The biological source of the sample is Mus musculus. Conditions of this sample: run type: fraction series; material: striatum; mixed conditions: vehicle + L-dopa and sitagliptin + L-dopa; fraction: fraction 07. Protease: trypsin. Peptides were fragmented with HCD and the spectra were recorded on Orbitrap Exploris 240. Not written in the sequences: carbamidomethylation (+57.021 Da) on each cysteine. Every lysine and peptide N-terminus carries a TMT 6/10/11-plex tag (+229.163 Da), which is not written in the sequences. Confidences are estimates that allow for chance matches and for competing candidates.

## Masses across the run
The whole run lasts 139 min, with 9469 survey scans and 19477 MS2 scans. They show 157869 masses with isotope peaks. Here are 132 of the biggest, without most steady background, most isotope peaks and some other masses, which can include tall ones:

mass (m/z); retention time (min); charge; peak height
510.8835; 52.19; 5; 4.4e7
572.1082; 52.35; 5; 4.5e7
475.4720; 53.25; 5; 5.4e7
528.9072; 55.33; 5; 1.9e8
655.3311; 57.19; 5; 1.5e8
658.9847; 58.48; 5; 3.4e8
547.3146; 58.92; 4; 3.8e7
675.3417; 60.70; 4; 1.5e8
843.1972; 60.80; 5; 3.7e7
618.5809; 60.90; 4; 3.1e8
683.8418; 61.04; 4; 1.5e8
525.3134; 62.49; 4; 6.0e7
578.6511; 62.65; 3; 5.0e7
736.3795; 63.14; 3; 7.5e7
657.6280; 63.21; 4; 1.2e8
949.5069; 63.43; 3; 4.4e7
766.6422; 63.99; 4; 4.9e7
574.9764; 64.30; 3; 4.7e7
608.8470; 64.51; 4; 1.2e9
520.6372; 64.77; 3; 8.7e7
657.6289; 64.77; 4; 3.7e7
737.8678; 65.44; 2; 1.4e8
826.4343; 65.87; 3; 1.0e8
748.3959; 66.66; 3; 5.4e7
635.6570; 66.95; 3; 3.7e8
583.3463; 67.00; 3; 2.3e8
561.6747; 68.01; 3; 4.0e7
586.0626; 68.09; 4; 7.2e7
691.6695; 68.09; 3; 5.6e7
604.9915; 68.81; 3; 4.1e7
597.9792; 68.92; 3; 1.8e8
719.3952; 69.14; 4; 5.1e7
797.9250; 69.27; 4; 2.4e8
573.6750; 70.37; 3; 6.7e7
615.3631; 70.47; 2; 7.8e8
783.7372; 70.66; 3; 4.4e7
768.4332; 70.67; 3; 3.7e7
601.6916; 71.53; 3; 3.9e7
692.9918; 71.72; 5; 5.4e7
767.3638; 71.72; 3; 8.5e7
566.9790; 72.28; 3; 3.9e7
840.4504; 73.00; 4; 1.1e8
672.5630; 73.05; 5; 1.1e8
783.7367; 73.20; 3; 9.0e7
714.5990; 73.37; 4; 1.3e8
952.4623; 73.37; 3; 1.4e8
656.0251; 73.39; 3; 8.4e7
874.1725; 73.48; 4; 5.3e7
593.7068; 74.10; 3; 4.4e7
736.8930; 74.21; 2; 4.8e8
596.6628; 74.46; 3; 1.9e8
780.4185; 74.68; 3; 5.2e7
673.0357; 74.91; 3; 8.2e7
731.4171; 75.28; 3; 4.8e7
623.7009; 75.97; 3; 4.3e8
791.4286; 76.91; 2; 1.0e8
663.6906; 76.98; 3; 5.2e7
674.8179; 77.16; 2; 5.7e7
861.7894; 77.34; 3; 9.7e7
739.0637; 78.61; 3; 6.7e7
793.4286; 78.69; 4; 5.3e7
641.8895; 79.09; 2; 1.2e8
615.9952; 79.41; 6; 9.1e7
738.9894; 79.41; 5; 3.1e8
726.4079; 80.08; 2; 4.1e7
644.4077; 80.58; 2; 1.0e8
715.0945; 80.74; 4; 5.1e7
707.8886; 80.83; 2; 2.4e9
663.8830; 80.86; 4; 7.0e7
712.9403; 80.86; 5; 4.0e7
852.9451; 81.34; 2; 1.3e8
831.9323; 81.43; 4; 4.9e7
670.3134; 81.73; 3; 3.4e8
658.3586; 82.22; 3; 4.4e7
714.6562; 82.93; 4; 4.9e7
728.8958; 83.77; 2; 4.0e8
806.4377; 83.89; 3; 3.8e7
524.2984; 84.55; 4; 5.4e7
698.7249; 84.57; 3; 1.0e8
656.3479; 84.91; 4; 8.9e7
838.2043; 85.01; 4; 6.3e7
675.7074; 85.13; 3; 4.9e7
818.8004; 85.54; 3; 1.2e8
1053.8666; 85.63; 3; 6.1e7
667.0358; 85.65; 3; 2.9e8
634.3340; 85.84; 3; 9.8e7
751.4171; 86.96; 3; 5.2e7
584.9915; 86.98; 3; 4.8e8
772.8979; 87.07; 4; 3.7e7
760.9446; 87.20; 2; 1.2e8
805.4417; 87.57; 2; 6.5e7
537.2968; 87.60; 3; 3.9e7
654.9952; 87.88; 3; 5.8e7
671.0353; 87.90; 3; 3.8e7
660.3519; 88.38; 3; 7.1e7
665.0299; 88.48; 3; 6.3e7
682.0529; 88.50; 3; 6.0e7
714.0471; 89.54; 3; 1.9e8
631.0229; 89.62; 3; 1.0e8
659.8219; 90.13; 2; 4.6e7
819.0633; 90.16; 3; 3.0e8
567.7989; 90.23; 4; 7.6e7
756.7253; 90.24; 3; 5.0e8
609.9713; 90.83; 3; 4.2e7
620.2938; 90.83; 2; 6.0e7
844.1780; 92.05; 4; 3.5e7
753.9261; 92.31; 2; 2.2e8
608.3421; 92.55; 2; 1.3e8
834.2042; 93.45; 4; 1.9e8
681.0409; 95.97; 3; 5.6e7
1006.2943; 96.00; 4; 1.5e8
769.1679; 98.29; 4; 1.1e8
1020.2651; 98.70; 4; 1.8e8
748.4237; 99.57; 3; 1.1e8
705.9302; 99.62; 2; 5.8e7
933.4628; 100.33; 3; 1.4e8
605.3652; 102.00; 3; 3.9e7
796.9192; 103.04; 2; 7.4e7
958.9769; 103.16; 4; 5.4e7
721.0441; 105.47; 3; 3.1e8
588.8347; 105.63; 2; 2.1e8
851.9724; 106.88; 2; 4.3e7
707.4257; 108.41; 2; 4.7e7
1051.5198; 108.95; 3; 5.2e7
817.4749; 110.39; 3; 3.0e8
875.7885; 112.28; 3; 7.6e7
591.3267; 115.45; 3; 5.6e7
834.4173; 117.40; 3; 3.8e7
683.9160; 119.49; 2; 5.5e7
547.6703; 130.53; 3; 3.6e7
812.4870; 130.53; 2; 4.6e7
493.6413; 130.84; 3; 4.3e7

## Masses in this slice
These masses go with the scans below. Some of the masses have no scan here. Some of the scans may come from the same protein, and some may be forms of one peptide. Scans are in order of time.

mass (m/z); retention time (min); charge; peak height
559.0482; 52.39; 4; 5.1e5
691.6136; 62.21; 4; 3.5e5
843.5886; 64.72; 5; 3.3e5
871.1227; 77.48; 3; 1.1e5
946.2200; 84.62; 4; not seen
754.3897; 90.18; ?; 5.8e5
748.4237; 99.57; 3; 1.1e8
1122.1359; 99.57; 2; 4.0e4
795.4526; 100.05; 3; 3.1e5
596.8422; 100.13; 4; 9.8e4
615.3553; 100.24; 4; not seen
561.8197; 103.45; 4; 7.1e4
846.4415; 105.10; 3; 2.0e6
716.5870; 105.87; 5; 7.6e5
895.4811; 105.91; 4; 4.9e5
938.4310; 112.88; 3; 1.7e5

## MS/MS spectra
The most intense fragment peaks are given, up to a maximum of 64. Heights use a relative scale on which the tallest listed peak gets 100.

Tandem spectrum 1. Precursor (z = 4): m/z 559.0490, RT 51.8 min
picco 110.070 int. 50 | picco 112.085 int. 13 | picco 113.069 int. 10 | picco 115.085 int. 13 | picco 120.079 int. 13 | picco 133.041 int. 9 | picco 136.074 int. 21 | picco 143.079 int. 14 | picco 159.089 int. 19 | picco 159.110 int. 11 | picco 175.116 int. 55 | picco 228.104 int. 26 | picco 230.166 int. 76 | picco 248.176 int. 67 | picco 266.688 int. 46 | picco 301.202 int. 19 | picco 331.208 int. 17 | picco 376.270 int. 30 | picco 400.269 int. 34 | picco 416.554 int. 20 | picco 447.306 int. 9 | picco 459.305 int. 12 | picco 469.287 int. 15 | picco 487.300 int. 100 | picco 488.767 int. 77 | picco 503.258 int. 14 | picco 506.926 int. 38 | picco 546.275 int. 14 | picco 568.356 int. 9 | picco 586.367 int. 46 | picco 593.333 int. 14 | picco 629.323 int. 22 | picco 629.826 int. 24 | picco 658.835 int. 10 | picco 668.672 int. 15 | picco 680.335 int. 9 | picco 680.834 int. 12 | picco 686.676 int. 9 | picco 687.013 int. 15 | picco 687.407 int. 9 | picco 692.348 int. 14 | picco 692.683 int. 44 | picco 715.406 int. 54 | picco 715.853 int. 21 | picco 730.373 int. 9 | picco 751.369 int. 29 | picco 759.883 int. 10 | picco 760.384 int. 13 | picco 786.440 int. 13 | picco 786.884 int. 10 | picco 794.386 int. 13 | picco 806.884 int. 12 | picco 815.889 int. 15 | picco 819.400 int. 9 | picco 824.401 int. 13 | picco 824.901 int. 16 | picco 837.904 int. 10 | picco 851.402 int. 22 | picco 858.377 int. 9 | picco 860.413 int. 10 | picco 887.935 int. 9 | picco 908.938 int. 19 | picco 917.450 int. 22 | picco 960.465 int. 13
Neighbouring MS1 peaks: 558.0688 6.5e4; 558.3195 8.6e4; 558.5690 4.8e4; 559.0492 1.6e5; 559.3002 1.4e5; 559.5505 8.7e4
Peaks accounted for: 175.116 [y1] | 266.688 [y2^2] | 331.208 [y3^2] | 488.767 [y5^2] | 546.275 [y6^2] | 416.554 [y7^3] | 759.883 [y10^2] | 506.926 [y10^3] | 824.401 [y11^2] | 917.450 [y13^2] | 301.202 [b1] | 400.269 [b2] | 487.300 [b3] | 586.367 [b4] | 715.406 [b5] | 786.440 [b6] | 629.323 [b10^2] | 786.884 [b12^2] | 851.402 [b13^2] | 680.335 [y8-NH3^2] | 715.853 [y9-NH3^2] | 751.369 [y10-NH3^2] | 815.889 [y11-NH3^2] | 908.938 [y13-NH3^2] | 469.287 [b3-H2O] | 568.356 [b4-H2O] | 459.305 [a3] | 115.085 [int. AA-CO] | 143.079 [int. AA] | 112.085 [imm. R-NH3] | 159.089 [imm. W] | 230.166 [whole tag] | 629.826 [b10^2 iso1] | 680.834 [y8-NH3^2 iso1] | 760.384 [y10^2 iso1] | 824.901 [y11^2 iso1]
Leading candidate: AVSVEAAERDWEEKR, 99%
From: SRC kinase signaling inhibitor 1 (Srcin1, Q9QWI6)

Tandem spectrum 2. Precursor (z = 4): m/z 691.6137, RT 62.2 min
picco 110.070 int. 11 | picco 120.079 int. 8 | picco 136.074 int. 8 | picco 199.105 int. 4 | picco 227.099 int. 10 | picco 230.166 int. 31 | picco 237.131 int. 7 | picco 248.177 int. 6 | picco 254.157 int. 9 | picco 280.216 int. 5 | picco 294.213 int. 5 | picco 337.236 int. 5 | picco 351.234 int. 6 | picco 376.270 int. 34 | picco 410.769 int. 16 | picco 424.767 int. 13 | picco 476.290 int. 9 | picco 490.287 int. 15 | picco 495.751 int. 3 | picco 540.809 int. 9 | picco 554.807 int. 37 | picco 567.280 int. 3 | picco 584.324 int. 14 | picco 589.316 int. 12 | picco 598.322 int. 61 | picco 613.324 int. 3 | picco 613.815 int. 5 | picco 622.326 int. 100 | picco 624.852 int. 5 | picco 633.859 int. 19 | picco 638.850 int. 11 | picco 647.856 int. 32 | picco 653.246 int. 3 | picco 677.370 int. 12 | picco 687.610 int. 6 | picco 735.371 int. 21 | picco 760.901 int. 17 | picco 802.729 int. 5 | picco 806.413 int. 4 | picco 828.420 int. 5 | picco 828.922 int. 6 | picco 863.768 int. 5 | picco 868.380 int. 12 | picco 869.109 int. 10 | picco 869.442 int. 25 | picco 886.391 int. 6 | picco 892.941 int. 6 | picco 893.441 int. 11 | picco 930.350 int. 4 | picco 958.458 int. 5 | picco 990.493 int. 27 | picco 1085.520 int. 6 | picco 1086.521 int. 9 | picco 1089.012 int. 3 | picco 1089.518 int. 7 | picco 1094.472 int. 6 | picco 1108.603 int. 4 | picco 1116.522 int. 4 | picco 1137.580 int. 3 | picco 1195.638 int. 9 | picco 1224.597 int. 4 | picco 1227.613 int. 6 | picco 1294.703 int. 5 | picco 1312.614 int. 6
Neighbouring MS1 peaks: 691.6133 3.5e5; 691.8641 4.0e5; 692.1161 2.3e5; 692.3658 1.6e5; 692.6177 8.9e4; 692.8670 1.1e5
Peaks accounted for: 376.270 [y1] | 677.370 [y3] | 806.413 [y4] | 893.441 [y5] | 990.493 [y6] | 495.751 [y6^2] | 622.326 [y8^2] | 735.371 [y10^2] | 828.420 [y12^2] | 892.941 [y13^2] | 958.458 [y14^2] | 1089.012 [y16^2] | 294.213 [b1^2] | 351.234 [b2^2] | 424.767 [b3^2] | 490.287 [b4^2] | 1108.603 [b5] | 554.807 [b5^2] | 1195.638 [b6] | 598.322 [b6^2] | 1294.703 [b7] | 647.856 [b7^2] | 760.901 [b9^2] | 613.324 [y8-H2O^2] | 613.815 [y8-NH3^2] | 589.316 [b6-H2O^2] | 638.850 [b7-H2O^2] | 199.105 [int. PE-CO] | 227.099 [int. PE] | 254.157 [int. PR] | 567.280 [int. PRPSE] | 120.079 [imm. F] | 230.166 [whole tag] | 828.922 [y12^2 iso1] | 1089.518 [y16^2 iso1]
Leading candidate: KNFMESVPEPRPSEWDK, 99%
From: Protein 4.1 (Epb41, P48193)

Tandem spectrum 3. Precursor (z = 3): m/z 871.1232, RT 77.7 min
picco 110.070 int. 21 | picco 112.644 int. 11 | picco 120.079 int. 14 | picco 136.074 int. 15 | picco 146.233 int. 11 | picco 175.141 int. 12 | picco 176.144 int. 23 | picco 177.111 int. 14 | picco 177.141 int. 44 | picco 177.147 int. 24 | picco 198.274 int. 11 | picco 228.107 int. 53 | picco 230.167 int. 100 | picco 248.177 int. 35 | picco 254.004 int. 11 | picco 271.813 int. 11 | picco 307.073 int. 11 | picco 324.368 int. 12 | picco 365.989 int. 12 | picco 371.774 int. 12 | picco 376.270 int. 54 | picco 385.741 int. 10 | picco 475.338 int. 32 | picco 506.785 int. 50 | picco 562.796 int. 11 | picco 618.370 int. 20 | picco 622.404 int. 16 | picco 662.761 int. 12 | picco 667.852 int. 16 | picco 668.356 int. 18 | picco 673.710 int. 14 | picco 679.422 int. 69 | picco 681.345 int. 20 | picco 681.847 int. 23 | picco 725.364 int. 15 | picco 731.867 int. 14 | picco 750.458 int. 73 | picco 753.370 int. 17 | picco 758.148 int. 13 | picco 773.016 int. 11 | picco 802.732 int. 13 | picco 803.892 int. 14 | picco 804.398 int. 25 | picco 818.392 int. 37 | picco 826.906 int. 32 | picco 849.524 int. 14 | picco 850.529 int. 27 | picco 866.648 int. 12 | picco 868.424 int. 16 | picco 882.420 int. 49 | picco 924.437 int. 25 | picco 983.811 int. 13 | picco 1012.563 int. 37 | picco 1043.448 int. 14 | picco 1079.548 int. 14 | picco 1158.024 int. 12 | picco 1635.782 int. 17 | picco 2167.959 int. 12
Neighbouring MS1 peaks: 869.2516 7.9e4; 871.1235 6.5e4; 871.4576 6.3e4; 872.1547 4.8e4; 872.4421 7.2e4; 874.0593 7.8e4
Peaks accounted for: 376.270 [y1] | 475.338 [y2] | 622.404 [y3] | 679.422 [y4] | 750.458 [y5] | 849.524 [y6] | 1012.563 [b6] | 506.785 [b6^2] | 681.345 [b9^2] | 753.370 [b11^2] | 681.847 [y11-NH3^2] | 668.356 [b3-NH3] | 120.079 [imm. F] | 136.074 [imm. Y] | 230.167 [whole tag]
Leading candidate: RPW[+15.9949]LVDYGESGEQVAGFVK, 65%; else RP[+15.9949]WLVDYGESGEQVAGFVK, 5%; else another sequence or form, 30%
Same sequence; the site is what is uncertain.
From: Lysosomal protective protein (Ctsa, P16675), if the peptide is right

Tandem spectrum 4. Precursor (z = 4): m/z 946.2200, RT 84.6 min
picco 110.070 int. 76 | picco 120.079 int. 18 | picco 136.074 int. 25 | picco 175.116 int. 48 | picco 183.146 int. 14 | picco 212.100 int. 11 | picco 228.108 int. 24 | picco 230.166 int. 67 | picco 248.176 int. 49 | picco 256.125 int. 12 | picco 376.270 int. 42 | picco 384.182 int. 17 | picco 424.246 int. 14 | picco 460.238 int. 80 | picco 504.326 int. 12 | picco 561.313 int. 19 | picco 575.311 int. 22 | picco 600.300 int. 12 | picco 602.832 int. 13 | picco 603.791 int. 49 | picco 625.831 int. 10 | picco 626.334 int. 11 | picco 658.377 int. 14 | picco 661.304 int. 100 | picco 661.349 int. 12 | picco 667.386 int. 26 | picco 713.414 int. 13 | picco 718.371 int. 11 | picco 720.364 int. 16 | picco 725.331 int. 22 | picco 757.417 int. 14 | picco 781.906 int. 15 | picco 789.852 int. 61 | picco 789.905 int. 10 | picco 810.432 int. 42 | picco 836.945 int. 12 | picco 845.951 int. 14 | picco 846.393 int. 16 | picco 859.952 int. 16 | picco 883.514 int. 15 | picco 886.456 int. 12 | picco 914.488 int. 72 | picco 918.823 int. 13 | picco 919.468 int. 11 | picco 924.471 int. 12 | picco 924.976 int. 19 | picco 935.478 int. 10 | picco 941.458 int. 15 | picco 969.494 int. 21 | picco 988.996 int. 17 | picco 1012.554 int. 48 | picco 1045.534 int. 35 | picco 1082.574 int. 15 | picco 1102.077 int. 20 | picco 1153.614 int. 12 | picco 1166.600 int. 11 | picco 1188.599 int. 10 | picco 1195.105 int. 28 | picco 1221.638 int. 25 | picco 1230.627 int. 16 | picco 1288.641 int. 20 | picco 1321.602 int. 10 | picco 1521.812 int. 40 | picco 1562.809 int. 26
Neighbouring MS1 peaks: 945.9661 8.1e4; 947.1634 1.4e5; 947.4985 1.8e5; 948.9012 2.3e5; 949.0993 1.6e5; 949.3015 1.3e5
Peaks accounted for: 175.116 [y1] | 600.300 [y5] | 810.432 [y7] | 1221.638 [y12] | 1562.809 [y15] | 781.906 [y15^2] | 859.952 [y16^2] | 924.471 [y17^2] | 988.996 [y18^2] | 1045.534 [y19^2] | 1102.077 [y20^2] | 1166.600 [y21^2] | 1195.105 [y22^2] | 1230.627 [y23^2] | 919.468 [b6] | 460.238 [b6^2] | 603.791 [b9^2] | 1321.602 [b10] | 661.304 [b10^2] | 725.331 [b12^2] | 789.852 [b13^2] | 846.393 [b14^2] | 384.182 [y3-NH3] | 658.377 [b4-NH3] | 941.458 [parent-H2O^4] | 120.079 [imm. F] | 230.166 [whole tag] | 924.976 [y17^2 iso1]
Leading candidate: ARAFEDTADDAGELIEERPPFPAATAPLAQPER at M+1, 90%
From: Splicing regulator ARVCF (Arvcf, P98203)

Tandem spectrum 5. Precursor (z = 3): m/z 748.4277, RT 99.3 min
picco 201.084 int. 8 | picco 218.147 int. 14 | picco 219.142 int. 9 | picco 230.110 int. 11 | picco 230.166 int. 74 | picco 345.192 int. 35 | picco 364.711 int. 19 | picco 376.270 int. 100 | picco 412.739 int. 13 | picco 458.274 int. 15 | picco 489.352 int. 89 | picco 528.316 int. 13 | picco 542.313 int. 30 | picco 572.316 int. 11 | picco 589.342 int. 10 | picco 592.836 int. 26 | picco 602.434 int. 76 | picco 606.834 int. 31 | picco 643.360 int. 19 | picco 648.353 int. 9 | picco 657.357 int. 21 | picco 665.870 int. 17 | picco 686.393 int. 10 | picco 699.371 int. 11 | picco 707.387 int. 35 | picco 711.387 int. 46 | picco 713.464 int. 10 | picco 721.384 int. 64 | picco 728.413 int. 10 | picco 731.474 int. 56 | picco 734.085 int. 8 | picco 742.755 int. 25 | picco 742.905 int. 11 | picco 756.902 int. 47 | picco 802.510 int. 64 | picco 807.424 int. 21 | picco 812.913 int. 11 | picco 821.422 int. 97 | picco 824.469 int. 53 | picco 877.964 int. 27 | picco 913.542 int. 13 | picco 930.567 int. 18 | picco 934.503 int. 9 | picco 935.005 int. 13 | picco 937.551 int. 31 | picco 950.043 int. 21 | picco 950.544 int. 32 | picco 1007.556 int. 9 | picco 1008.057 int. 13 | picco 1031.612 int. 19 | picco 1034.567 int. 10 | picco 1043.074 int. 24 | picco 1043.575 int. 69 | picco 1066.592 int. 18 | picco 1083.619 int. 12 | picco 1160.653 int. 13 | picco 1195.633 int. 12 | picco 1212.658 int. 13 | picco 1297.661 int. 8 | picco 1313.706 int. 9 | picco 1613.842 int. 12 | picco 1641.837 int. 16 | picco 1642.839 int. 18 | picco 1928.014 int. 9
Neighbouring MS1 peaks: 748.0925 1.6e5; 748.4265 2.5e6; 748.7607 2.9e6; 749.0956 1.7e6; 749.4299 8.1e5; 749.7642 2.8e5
Peaks accounted for: 376.270 [y1] | 489.352 [y2] | 602.434 [y3] | 731.474 [y4] | 802.510 [y5] | 930.567 [y6] | 1031.612 [y7] | 1160.653 [y8] | 950.043 [y14^2] | 345.192 [b1] | 458.274 [b2] | 572.316 [b3] | 728.413 [b4] | 364.711 [b4^2] | 1083.619 [b7] | 542.313 [b7^2] | 1212.658 [b8] | 606.834 [b8^2] | 1313.706 [b9] | 657.357 [b9^2] | 721.384 [b10^2] | 756.902 [b11^2] | 1641.837 [b12] | 821.422 [b12^2] | 877.964 [b13^2] | 934.503 [b14^2] | 713.464 [y4-H2O] | 913.542 [y6-NH3] | 711.387 [b4-NH3] | 824.469 [b5-NH3] | 412.739 [b5-NH3^2] | 937.551 [b6-NH3] | 1066.592 [b7-NH3] | 1195.633 [b8-NH3] | 648.353 [b9-H2O^2] | 812.913 [b12-NH3^2] | 1613.842 [a12] | 742.755 [parent-NH3^3] | 201.084 [int. AE] | 230.110 [int. TQ] | 230.166 [whole tag] | 935.005 [b14^2 iso1] | 950.544 [y14^2 iso1] | 1642.839 [b12 iso1]
Leading candidate: DINRLLEETQAELLK, 99%
From: SRC kinase signaling inhibitor 1 (Srcin1, Q9QWI6)

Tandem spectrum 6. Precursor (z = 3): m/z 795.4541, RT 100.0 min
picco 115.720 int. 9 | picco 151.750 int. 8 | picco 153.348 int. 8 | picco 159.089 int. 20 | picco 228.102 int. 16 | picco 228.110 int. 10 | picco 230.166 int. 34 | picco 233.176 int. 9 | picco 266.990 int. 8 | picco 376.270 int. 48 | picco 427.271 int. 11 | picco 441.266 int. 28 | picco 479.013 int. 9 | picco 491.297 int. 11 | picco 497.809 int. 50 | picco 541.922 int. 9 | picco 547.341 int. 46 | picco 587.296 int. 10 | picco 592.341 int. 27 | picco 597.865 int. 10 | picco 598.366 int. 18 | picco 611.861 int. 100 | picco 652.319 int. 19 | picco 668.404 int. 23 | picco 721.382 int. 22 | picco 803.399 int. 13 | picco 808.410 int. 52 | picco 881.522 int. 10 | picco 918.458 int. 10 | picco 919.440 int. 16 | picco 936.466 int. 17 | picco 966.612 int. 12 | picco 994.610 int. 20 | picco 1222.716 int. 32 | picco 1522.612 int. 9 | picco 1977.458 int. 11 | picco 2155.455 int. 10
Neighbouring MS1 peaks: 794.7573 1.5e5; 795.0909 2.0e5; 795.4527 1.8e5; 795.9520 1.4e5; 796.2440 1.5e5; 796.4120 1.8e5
Peaks accounted for: 376.270 [y1] | 491.297 [y2] | 592.341 [y3] | 721.382 [y4] | 808.410 [y5] | 936.466 [y6] | 881.522 [b6] | 441.266 [b6^2] | 994.610 [b7] | 497.809 [b7^2] | 547.341 [b8^2] | 1222.716 [b9] | 611.861 [b9^2] | 668.404 [b10^2] | 918.458 [y6-H2O] | 919.440 [y6-NH3] | 966.612 [a7] | 230.166 [whole tag]
Leading candidate: ERGLPVLVELLQSETDK, 99%
From: Splicing regulator ARVCF (Arvcf, P98203)

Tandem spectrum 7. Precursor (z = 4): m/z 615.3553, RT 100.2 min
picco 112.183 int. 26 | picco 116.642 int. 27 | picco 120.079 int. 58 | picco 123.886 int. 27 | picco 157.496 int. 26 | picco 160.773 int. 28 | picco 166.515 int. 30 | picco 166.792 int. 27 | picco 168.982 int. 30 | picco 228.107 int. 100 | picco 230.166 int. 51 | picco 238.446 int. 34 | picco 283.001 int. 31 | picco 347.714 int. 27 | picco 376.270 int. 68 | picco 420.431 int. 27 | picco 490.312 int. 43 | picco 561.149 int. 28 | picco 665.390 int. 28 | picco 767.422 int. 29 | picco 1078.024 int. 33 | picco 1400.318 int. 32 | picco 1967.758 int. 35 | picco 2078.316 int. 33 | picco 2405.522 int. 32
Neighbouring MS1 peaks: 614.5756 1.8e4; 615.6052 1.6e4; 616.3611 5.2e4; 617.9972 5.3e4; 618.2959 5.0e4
Peaks accounted for: no ion series assigned
Leading candidate: unidentified

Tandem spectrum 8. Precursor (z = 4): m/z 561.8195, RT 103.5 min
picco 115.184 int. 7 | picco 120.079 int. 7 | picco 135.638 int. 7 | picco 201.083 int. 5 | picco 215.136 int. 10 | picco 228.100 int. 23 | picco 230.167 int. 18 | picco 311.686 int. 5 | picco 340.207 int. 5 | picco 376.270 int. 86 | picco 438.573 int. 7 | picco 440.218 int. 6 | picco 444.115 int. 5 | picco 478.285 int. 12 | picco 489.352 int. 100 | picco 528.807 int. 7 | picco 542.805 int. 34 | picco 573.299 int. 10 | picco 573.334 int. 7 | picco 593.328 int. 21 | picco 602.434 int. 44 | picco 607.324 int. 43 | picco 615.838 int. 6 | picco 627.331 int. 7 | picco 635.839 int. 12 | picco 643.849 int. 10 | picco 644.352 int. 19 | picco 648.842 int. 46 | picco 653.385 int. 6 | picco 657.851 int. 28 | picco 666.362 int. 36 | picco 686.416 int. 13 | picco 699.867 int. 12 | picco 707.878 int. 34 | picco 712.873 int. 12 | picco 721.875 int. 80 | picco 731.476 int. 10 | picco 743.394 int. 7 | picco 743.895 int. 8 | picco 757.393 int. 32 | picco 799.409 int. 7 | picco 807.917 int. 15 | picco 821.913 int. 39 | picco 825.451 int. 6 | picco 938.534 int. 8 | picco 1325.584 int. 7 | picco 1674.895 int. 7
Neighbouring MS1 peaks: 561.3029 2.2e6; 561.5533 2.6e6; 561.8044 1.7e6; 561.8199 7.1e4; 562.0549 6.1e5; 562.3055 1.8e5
Relative to scan 5, this peptide measures about 0.99 Da heavier. Shared peaks include that scan's y1, y2, y3 and y4. Shifted by that mass, divided by the ion's charge: that scan's b3 to 573.299, b7^2 to 542.805, b8^2 to 607.324, b9^2 to 657.851, b10^2 to 721.875.
Peaks accounted for: 376.270 [y1] | 489.352 [y2] | 602.434 [y3] | 731.476 [y4] | 573.299 [b3] | 478.285 [b6^2] | 542.805 [b7^2] | 607.324 [b8^2] | 657.851 [b9^2] | 721.875 [b10^2] | 757.393 [b11^2] | 821.913 [b12^2] | 825.451 [b5-NH3] | 938.534 [b6-NH3] | 648.842 [b9-H2O^2] | 712.873 [b10-H2O^2] | 201.083 [int. AE] | 230.167 [whole tag]
Leading candidate: DIN[+0.9840]RLLEETQAELLK, 95%
From: SRC kinase signaling inhibitor 1 (Srcin1, Q9QWI6)

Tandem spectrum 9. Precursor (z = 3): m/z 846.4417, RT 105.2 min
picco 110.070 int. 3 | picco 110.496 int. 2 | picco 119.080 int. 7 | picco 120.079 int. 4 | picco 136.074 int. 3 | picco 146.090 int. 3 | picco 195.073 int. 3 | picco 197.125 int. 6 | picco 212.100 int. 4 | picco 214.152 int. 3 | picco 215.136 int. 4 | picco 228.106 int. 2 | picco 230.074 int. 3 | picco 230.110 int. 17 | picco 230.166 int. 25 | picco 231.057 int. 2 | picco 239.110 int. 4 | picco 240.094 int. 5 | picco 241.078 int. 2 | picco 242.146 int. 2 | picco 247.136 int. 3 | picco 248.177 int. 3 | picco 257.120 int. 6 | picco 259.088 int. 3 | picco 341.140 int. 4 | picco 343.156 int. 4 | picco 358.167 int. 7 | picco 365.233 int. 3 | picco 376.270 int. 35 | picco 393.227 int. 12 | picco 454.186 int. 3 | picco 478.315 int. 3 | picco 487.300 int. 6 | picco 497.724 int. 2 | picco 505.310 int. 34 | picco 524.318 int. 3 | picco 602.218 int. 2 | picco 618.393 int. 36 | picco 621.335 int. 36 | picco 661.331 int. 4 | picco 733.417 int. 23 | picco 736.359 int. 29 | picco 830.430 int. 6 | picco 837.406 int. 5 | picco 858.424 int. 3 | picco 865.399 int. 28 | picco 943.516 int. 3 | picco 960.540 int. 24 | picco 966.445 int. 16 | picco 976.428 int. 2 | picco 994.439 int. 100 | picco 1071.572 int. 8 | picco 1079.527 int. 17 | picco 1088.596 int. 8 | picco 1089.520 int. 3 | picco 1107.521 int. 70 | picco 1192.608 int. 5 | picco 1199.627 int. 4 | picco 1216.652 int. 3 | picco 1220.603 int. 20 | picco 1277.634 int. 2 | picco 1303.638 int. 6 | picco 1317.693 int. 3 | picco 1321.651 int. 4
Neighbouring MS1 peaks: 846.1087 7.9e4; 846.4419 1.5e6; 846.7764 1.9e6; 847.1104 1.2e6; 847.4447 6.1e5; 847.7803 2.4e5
Peaks accounted for: 376.270 [y1] | 505.310 [y2] | 618.393 [y3] | 733.417 [y4] | 960.540 [y6] | 1088.596 [y7] | 1216.652 [y8] | 1317.693 [y9] | 393.227 [b1] | 621.335 [b3] | 736.359 [b4] | 865.399 [b5] | 994.439 [b6] | 1107.521 [b7] | 1220.603 [b8] | 1321.651 [b9] | 487.300 [y2-H2O] | 830.430 [y5-NH3] | 943.516 [y6-NH3] | 1071.572 [y7-NH3] | 1199.627 [y8-NH3] | 976.428 [b6-H2O] | 1089.520 [b7-H2O] | 1303.638 [b9-H2O] | 365.233 [a1] | 478.315 [a2] | 837.406 [a5] | 966.445 [a6] | 1079.527 [a7] | 1192.608 [a8] | 197.125 [int. IT-H2O] | 212.100 [int. TQ-H2O] | 214.152 [int. QL-CO] | 215.136 [int. IT] | 230.074 [int. ND] | 230.110 [int. TQ] | 231.057 [int. N[+0.9840]D] | 241.078 [int. EE-H2O] | 242.146 [int. QL] | 257.120 [int. QQ] | 259.088 [int. EE] | 343.156 [int. LND] | 358.167 [int. TQQ] | 136.074 [imm. Y] | 230.166 [whole tag]
Leading candidate: YLN[+0.9840]DEELITQQLNDLEK, 98%
From: SRC kinase signaling inhibitor 1 (Srcin1, Q9QWI6)

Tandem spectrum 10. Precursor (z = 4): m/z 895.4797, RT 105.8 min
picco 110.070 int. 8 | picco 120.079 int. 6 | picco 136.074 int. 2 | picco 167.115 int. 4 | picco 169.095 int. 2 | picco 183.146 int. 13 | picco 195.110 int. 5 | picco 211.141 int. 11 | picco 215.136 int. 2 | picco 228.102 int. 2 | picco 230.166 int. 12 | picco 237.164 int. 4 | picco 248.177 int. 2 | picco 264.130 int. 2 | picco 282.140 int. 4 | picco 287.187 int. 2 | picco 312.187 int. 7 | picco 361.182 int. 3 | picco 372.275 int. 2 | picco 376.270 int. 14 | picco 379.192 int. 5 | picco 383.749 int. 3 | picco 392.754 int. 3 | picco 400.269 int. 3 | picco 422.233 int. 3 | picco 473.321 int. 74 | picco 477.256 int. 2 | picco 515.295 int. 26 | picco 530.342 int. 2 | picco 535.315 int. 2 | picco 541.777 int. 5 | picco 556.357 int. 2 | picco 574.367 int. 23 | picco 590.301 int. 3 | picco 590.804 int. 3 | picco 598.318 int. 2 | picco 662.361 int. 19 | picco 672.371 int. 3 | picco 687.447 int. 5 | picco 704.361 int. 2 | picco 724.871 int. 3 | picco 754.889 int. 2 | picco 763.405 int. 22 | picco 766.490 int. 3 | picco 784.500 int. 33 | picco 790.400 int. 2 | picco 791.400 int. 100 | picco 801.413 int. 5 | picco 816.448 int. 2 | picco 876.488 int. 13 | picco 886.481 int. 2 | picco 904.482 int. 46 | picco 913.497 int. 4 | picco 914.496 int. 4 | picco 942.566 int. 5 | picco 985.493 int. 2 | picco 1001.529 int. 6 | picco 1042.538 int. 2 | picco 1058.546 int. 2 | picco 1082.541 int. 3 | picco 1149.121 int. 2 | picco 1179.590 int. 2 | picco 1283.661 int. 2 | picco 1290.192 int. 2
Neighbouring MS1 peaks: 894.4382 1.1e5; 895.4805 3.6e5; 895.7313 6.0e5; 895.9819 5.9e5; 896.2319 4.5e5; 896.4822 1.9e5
Peaks accounted for: 376.270 [y1] | 473.321 [y2] | 237.164 [y2^2] | 574.367 [y3] | 687.447 [y4] | 784.500 [y5] | 392.754 [y5^2] | 942.566 [y7] | 1149.121 [y20^2] | 287.187 [b1] | 400.269 [b2] | 515.295 [b3] | 662.361 [b4] | 791.400 [b5] | 904.482 [b6] | 1001.529 [b7] | 556.357 [y3-H2O] | 766.490 [y5-H2O] | 383.749 [y5-H2O^2] | 886.481 [b6-H2O] | 372.275 [a2] | 763.405 [a5] | 876.488 [a6] | 167.115 [int. PP-CO] | 169.095 [int. PA] | 183.146 [int. IP-CO] | 195.110 [int. PP] | 211.141 [int. IP] | 215.136 [int. LT] | 264.130 [int. PPS-H2O] | 282.140 [int. PPS] | 312.187 [int. TPL] | 379.192 [int. PPPS] | 422.233 [int. PPLN] | 535.315 [int. PPLNL] | 672.371 [int. PPLNLH] | 704.361 [int. PLNLHE] | 110.070 [imm. H] | 120.079 [imm. F] | 230.166 [whole tag]
Leading candidate: GLDFEIPPPSPPLNLHELSGPAEGTPLTPK, 90%
From: SRC kinase signaling inhibitor 1 (Srcin1, Q9QWI6)

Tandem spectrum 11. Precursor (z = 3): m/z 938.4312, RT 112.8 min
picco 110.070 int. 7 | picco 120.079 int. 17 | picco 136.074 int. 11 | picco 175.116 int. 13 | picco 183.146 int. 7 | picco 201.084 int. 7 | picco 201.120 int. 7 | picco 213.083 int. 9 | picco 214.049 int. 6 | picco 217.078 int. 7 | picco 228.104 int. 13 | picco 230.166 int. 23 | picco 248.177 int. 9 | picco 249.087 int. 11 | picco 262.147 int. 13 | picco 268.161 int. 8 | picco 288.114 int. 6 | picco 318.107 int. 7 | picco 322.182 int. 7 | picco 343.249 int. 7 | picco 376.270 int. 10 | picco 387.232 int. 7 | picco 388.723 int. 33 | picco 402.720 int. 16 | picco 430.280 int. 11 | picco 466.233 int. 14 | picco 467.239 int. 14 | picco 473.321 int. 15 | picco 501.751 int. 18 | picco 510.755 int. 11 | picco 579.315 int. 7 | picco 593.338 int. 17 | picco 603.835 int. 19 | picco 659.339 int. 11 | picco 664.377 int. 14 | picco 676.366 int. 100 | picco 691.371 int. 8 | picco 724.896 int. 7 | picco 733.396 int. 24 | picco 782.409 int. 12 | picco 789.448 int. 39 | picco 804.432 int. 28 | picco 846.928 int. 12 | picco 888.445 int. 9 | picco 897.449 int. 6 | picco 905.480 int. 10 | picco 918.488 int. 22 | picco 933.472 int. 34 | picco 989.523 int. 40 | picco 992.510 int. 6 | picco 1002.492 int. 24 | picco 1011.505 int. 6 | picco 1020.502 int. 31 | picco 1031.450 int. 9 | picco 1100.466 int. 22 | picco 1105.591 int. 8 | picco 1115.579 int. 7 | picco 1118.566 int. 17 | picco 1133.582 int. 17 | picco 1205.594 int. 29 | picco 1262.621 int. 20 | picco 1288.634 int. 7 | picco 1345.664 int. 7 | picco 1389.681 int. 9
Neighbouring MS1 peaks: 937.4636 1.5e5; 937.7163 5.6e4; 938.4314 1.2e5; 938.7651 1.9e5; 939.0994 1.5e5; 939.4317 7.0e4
Peaks accounted for: 175.116 [y1] | 262.147 [y2] | 466.233 [y4] | 579.315 [y5] | 676.366 [y6] | 789.448 [y7] | 918.488 [y8] | 989.523 [y9] | 1118.566 [y10] | 1205.594 [y11] | 343.249 [b1] | 430.280 [b2] | 593.338 [b3] | 664.377 [b4] | 1031.450 [b7] | 659.339 [y6-NH3] | 1288.634 [y12-CH4SO] | 1389.681 [y13-CH4SO] | 733.396 [b5-H3PO4] | 804.432 [b6-H3PO4] | 933.472 [b7-H3PO4] | 1020.502 [b8-H3PO4] | 1100.466 [b8-H2O] | 1133.582 [b9-H3PO4] | 1262.621 [b10-H3PO4] | 201.084 [int. AE] | 201.120 [int. SL] | 217.078 [int. ES] | 249.087 [int. TM[+15.9949]] | 268.161 [int. PLG] | 288.114 [int. AES] | 120.079 [imm. F] | 136.074 [imm. Y] | 230.166 [whole tag]
Leading candidate: LSYAS[+79.9663]AESLETM[+15.9949]SEAELPLGFSR, 98%
From: SRC kinase signaling inhibitor 1 (Srcin1, Q9QWI6)

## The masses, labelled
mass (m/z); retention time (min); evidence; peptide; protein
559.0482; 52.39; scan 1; AVSVEAAERDWEEKR; Srcin1
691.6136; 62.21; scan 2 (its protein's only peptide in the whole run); KNFMESVPEPRPSEWDK; Epb41 (rests on one peptide)
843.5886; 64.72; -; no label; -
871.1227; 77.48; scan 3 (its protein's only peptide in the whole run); RPW[+15.9949]LVDYGESGEQVAGFVK (uncertain); Ctsa, if the peptide is right (rests on one peptide)
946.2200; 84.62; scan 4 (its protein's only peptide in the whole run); ARAFEDTADDAGELIEERPPFPAATAPLAQPER at M+1; Arvcf (rests on one peptide)
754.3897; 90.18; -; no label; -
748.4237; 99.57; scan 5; DINRLLEETQAELLK; Srcin1
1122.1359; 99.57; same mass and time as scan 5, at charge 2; DINRLLEETQAELLK; Srcin1
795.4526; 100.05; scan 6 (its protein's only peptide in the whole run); ERGLPVLVELLQSETDK; Arvcf (rests on one peptide)
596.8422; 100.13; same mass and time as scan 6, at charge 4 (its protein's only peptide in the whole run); ERGLPVLVELLQSETDK; Arvcf (rests on one peptide)
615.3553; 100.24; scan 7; no label; -
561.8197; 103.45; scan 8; DIN[+0.9840]RLLEETQAELLK; Srcin1
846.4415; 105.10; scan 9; YLN[+0.9840]DEELITQQLNDLEK; Srcin1
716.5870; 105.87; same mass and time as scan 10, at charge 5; GLDFEIPPPSPPLNLHELSGPAEGTPLTPK; Srcin1
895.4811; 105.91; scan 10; GLDFEIPPPSPPLNLHELSGPAEGTPLTPK; Srcin1
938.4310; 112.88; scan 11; LSYAS[+79.9663]AESLETM[+15.9949]SEAELPLGFSR; Srcin1

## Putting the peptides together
- Scans 1, 5, 8, 9, 10 and 11: 5 peptides of SRC kinase signaling inhibitor 1 (Srcin1, Q9QWI6). These scans cover residues 204-226, 789-805, 924-953, 972-986 and 996-1010 of its 1250 residues.
- Scans 4 and 6: 2 peptides of Splicing regulator ARVCF (Arvcf, P98203). These scans cover residues 300-332 and 709-725 of its 962 residues.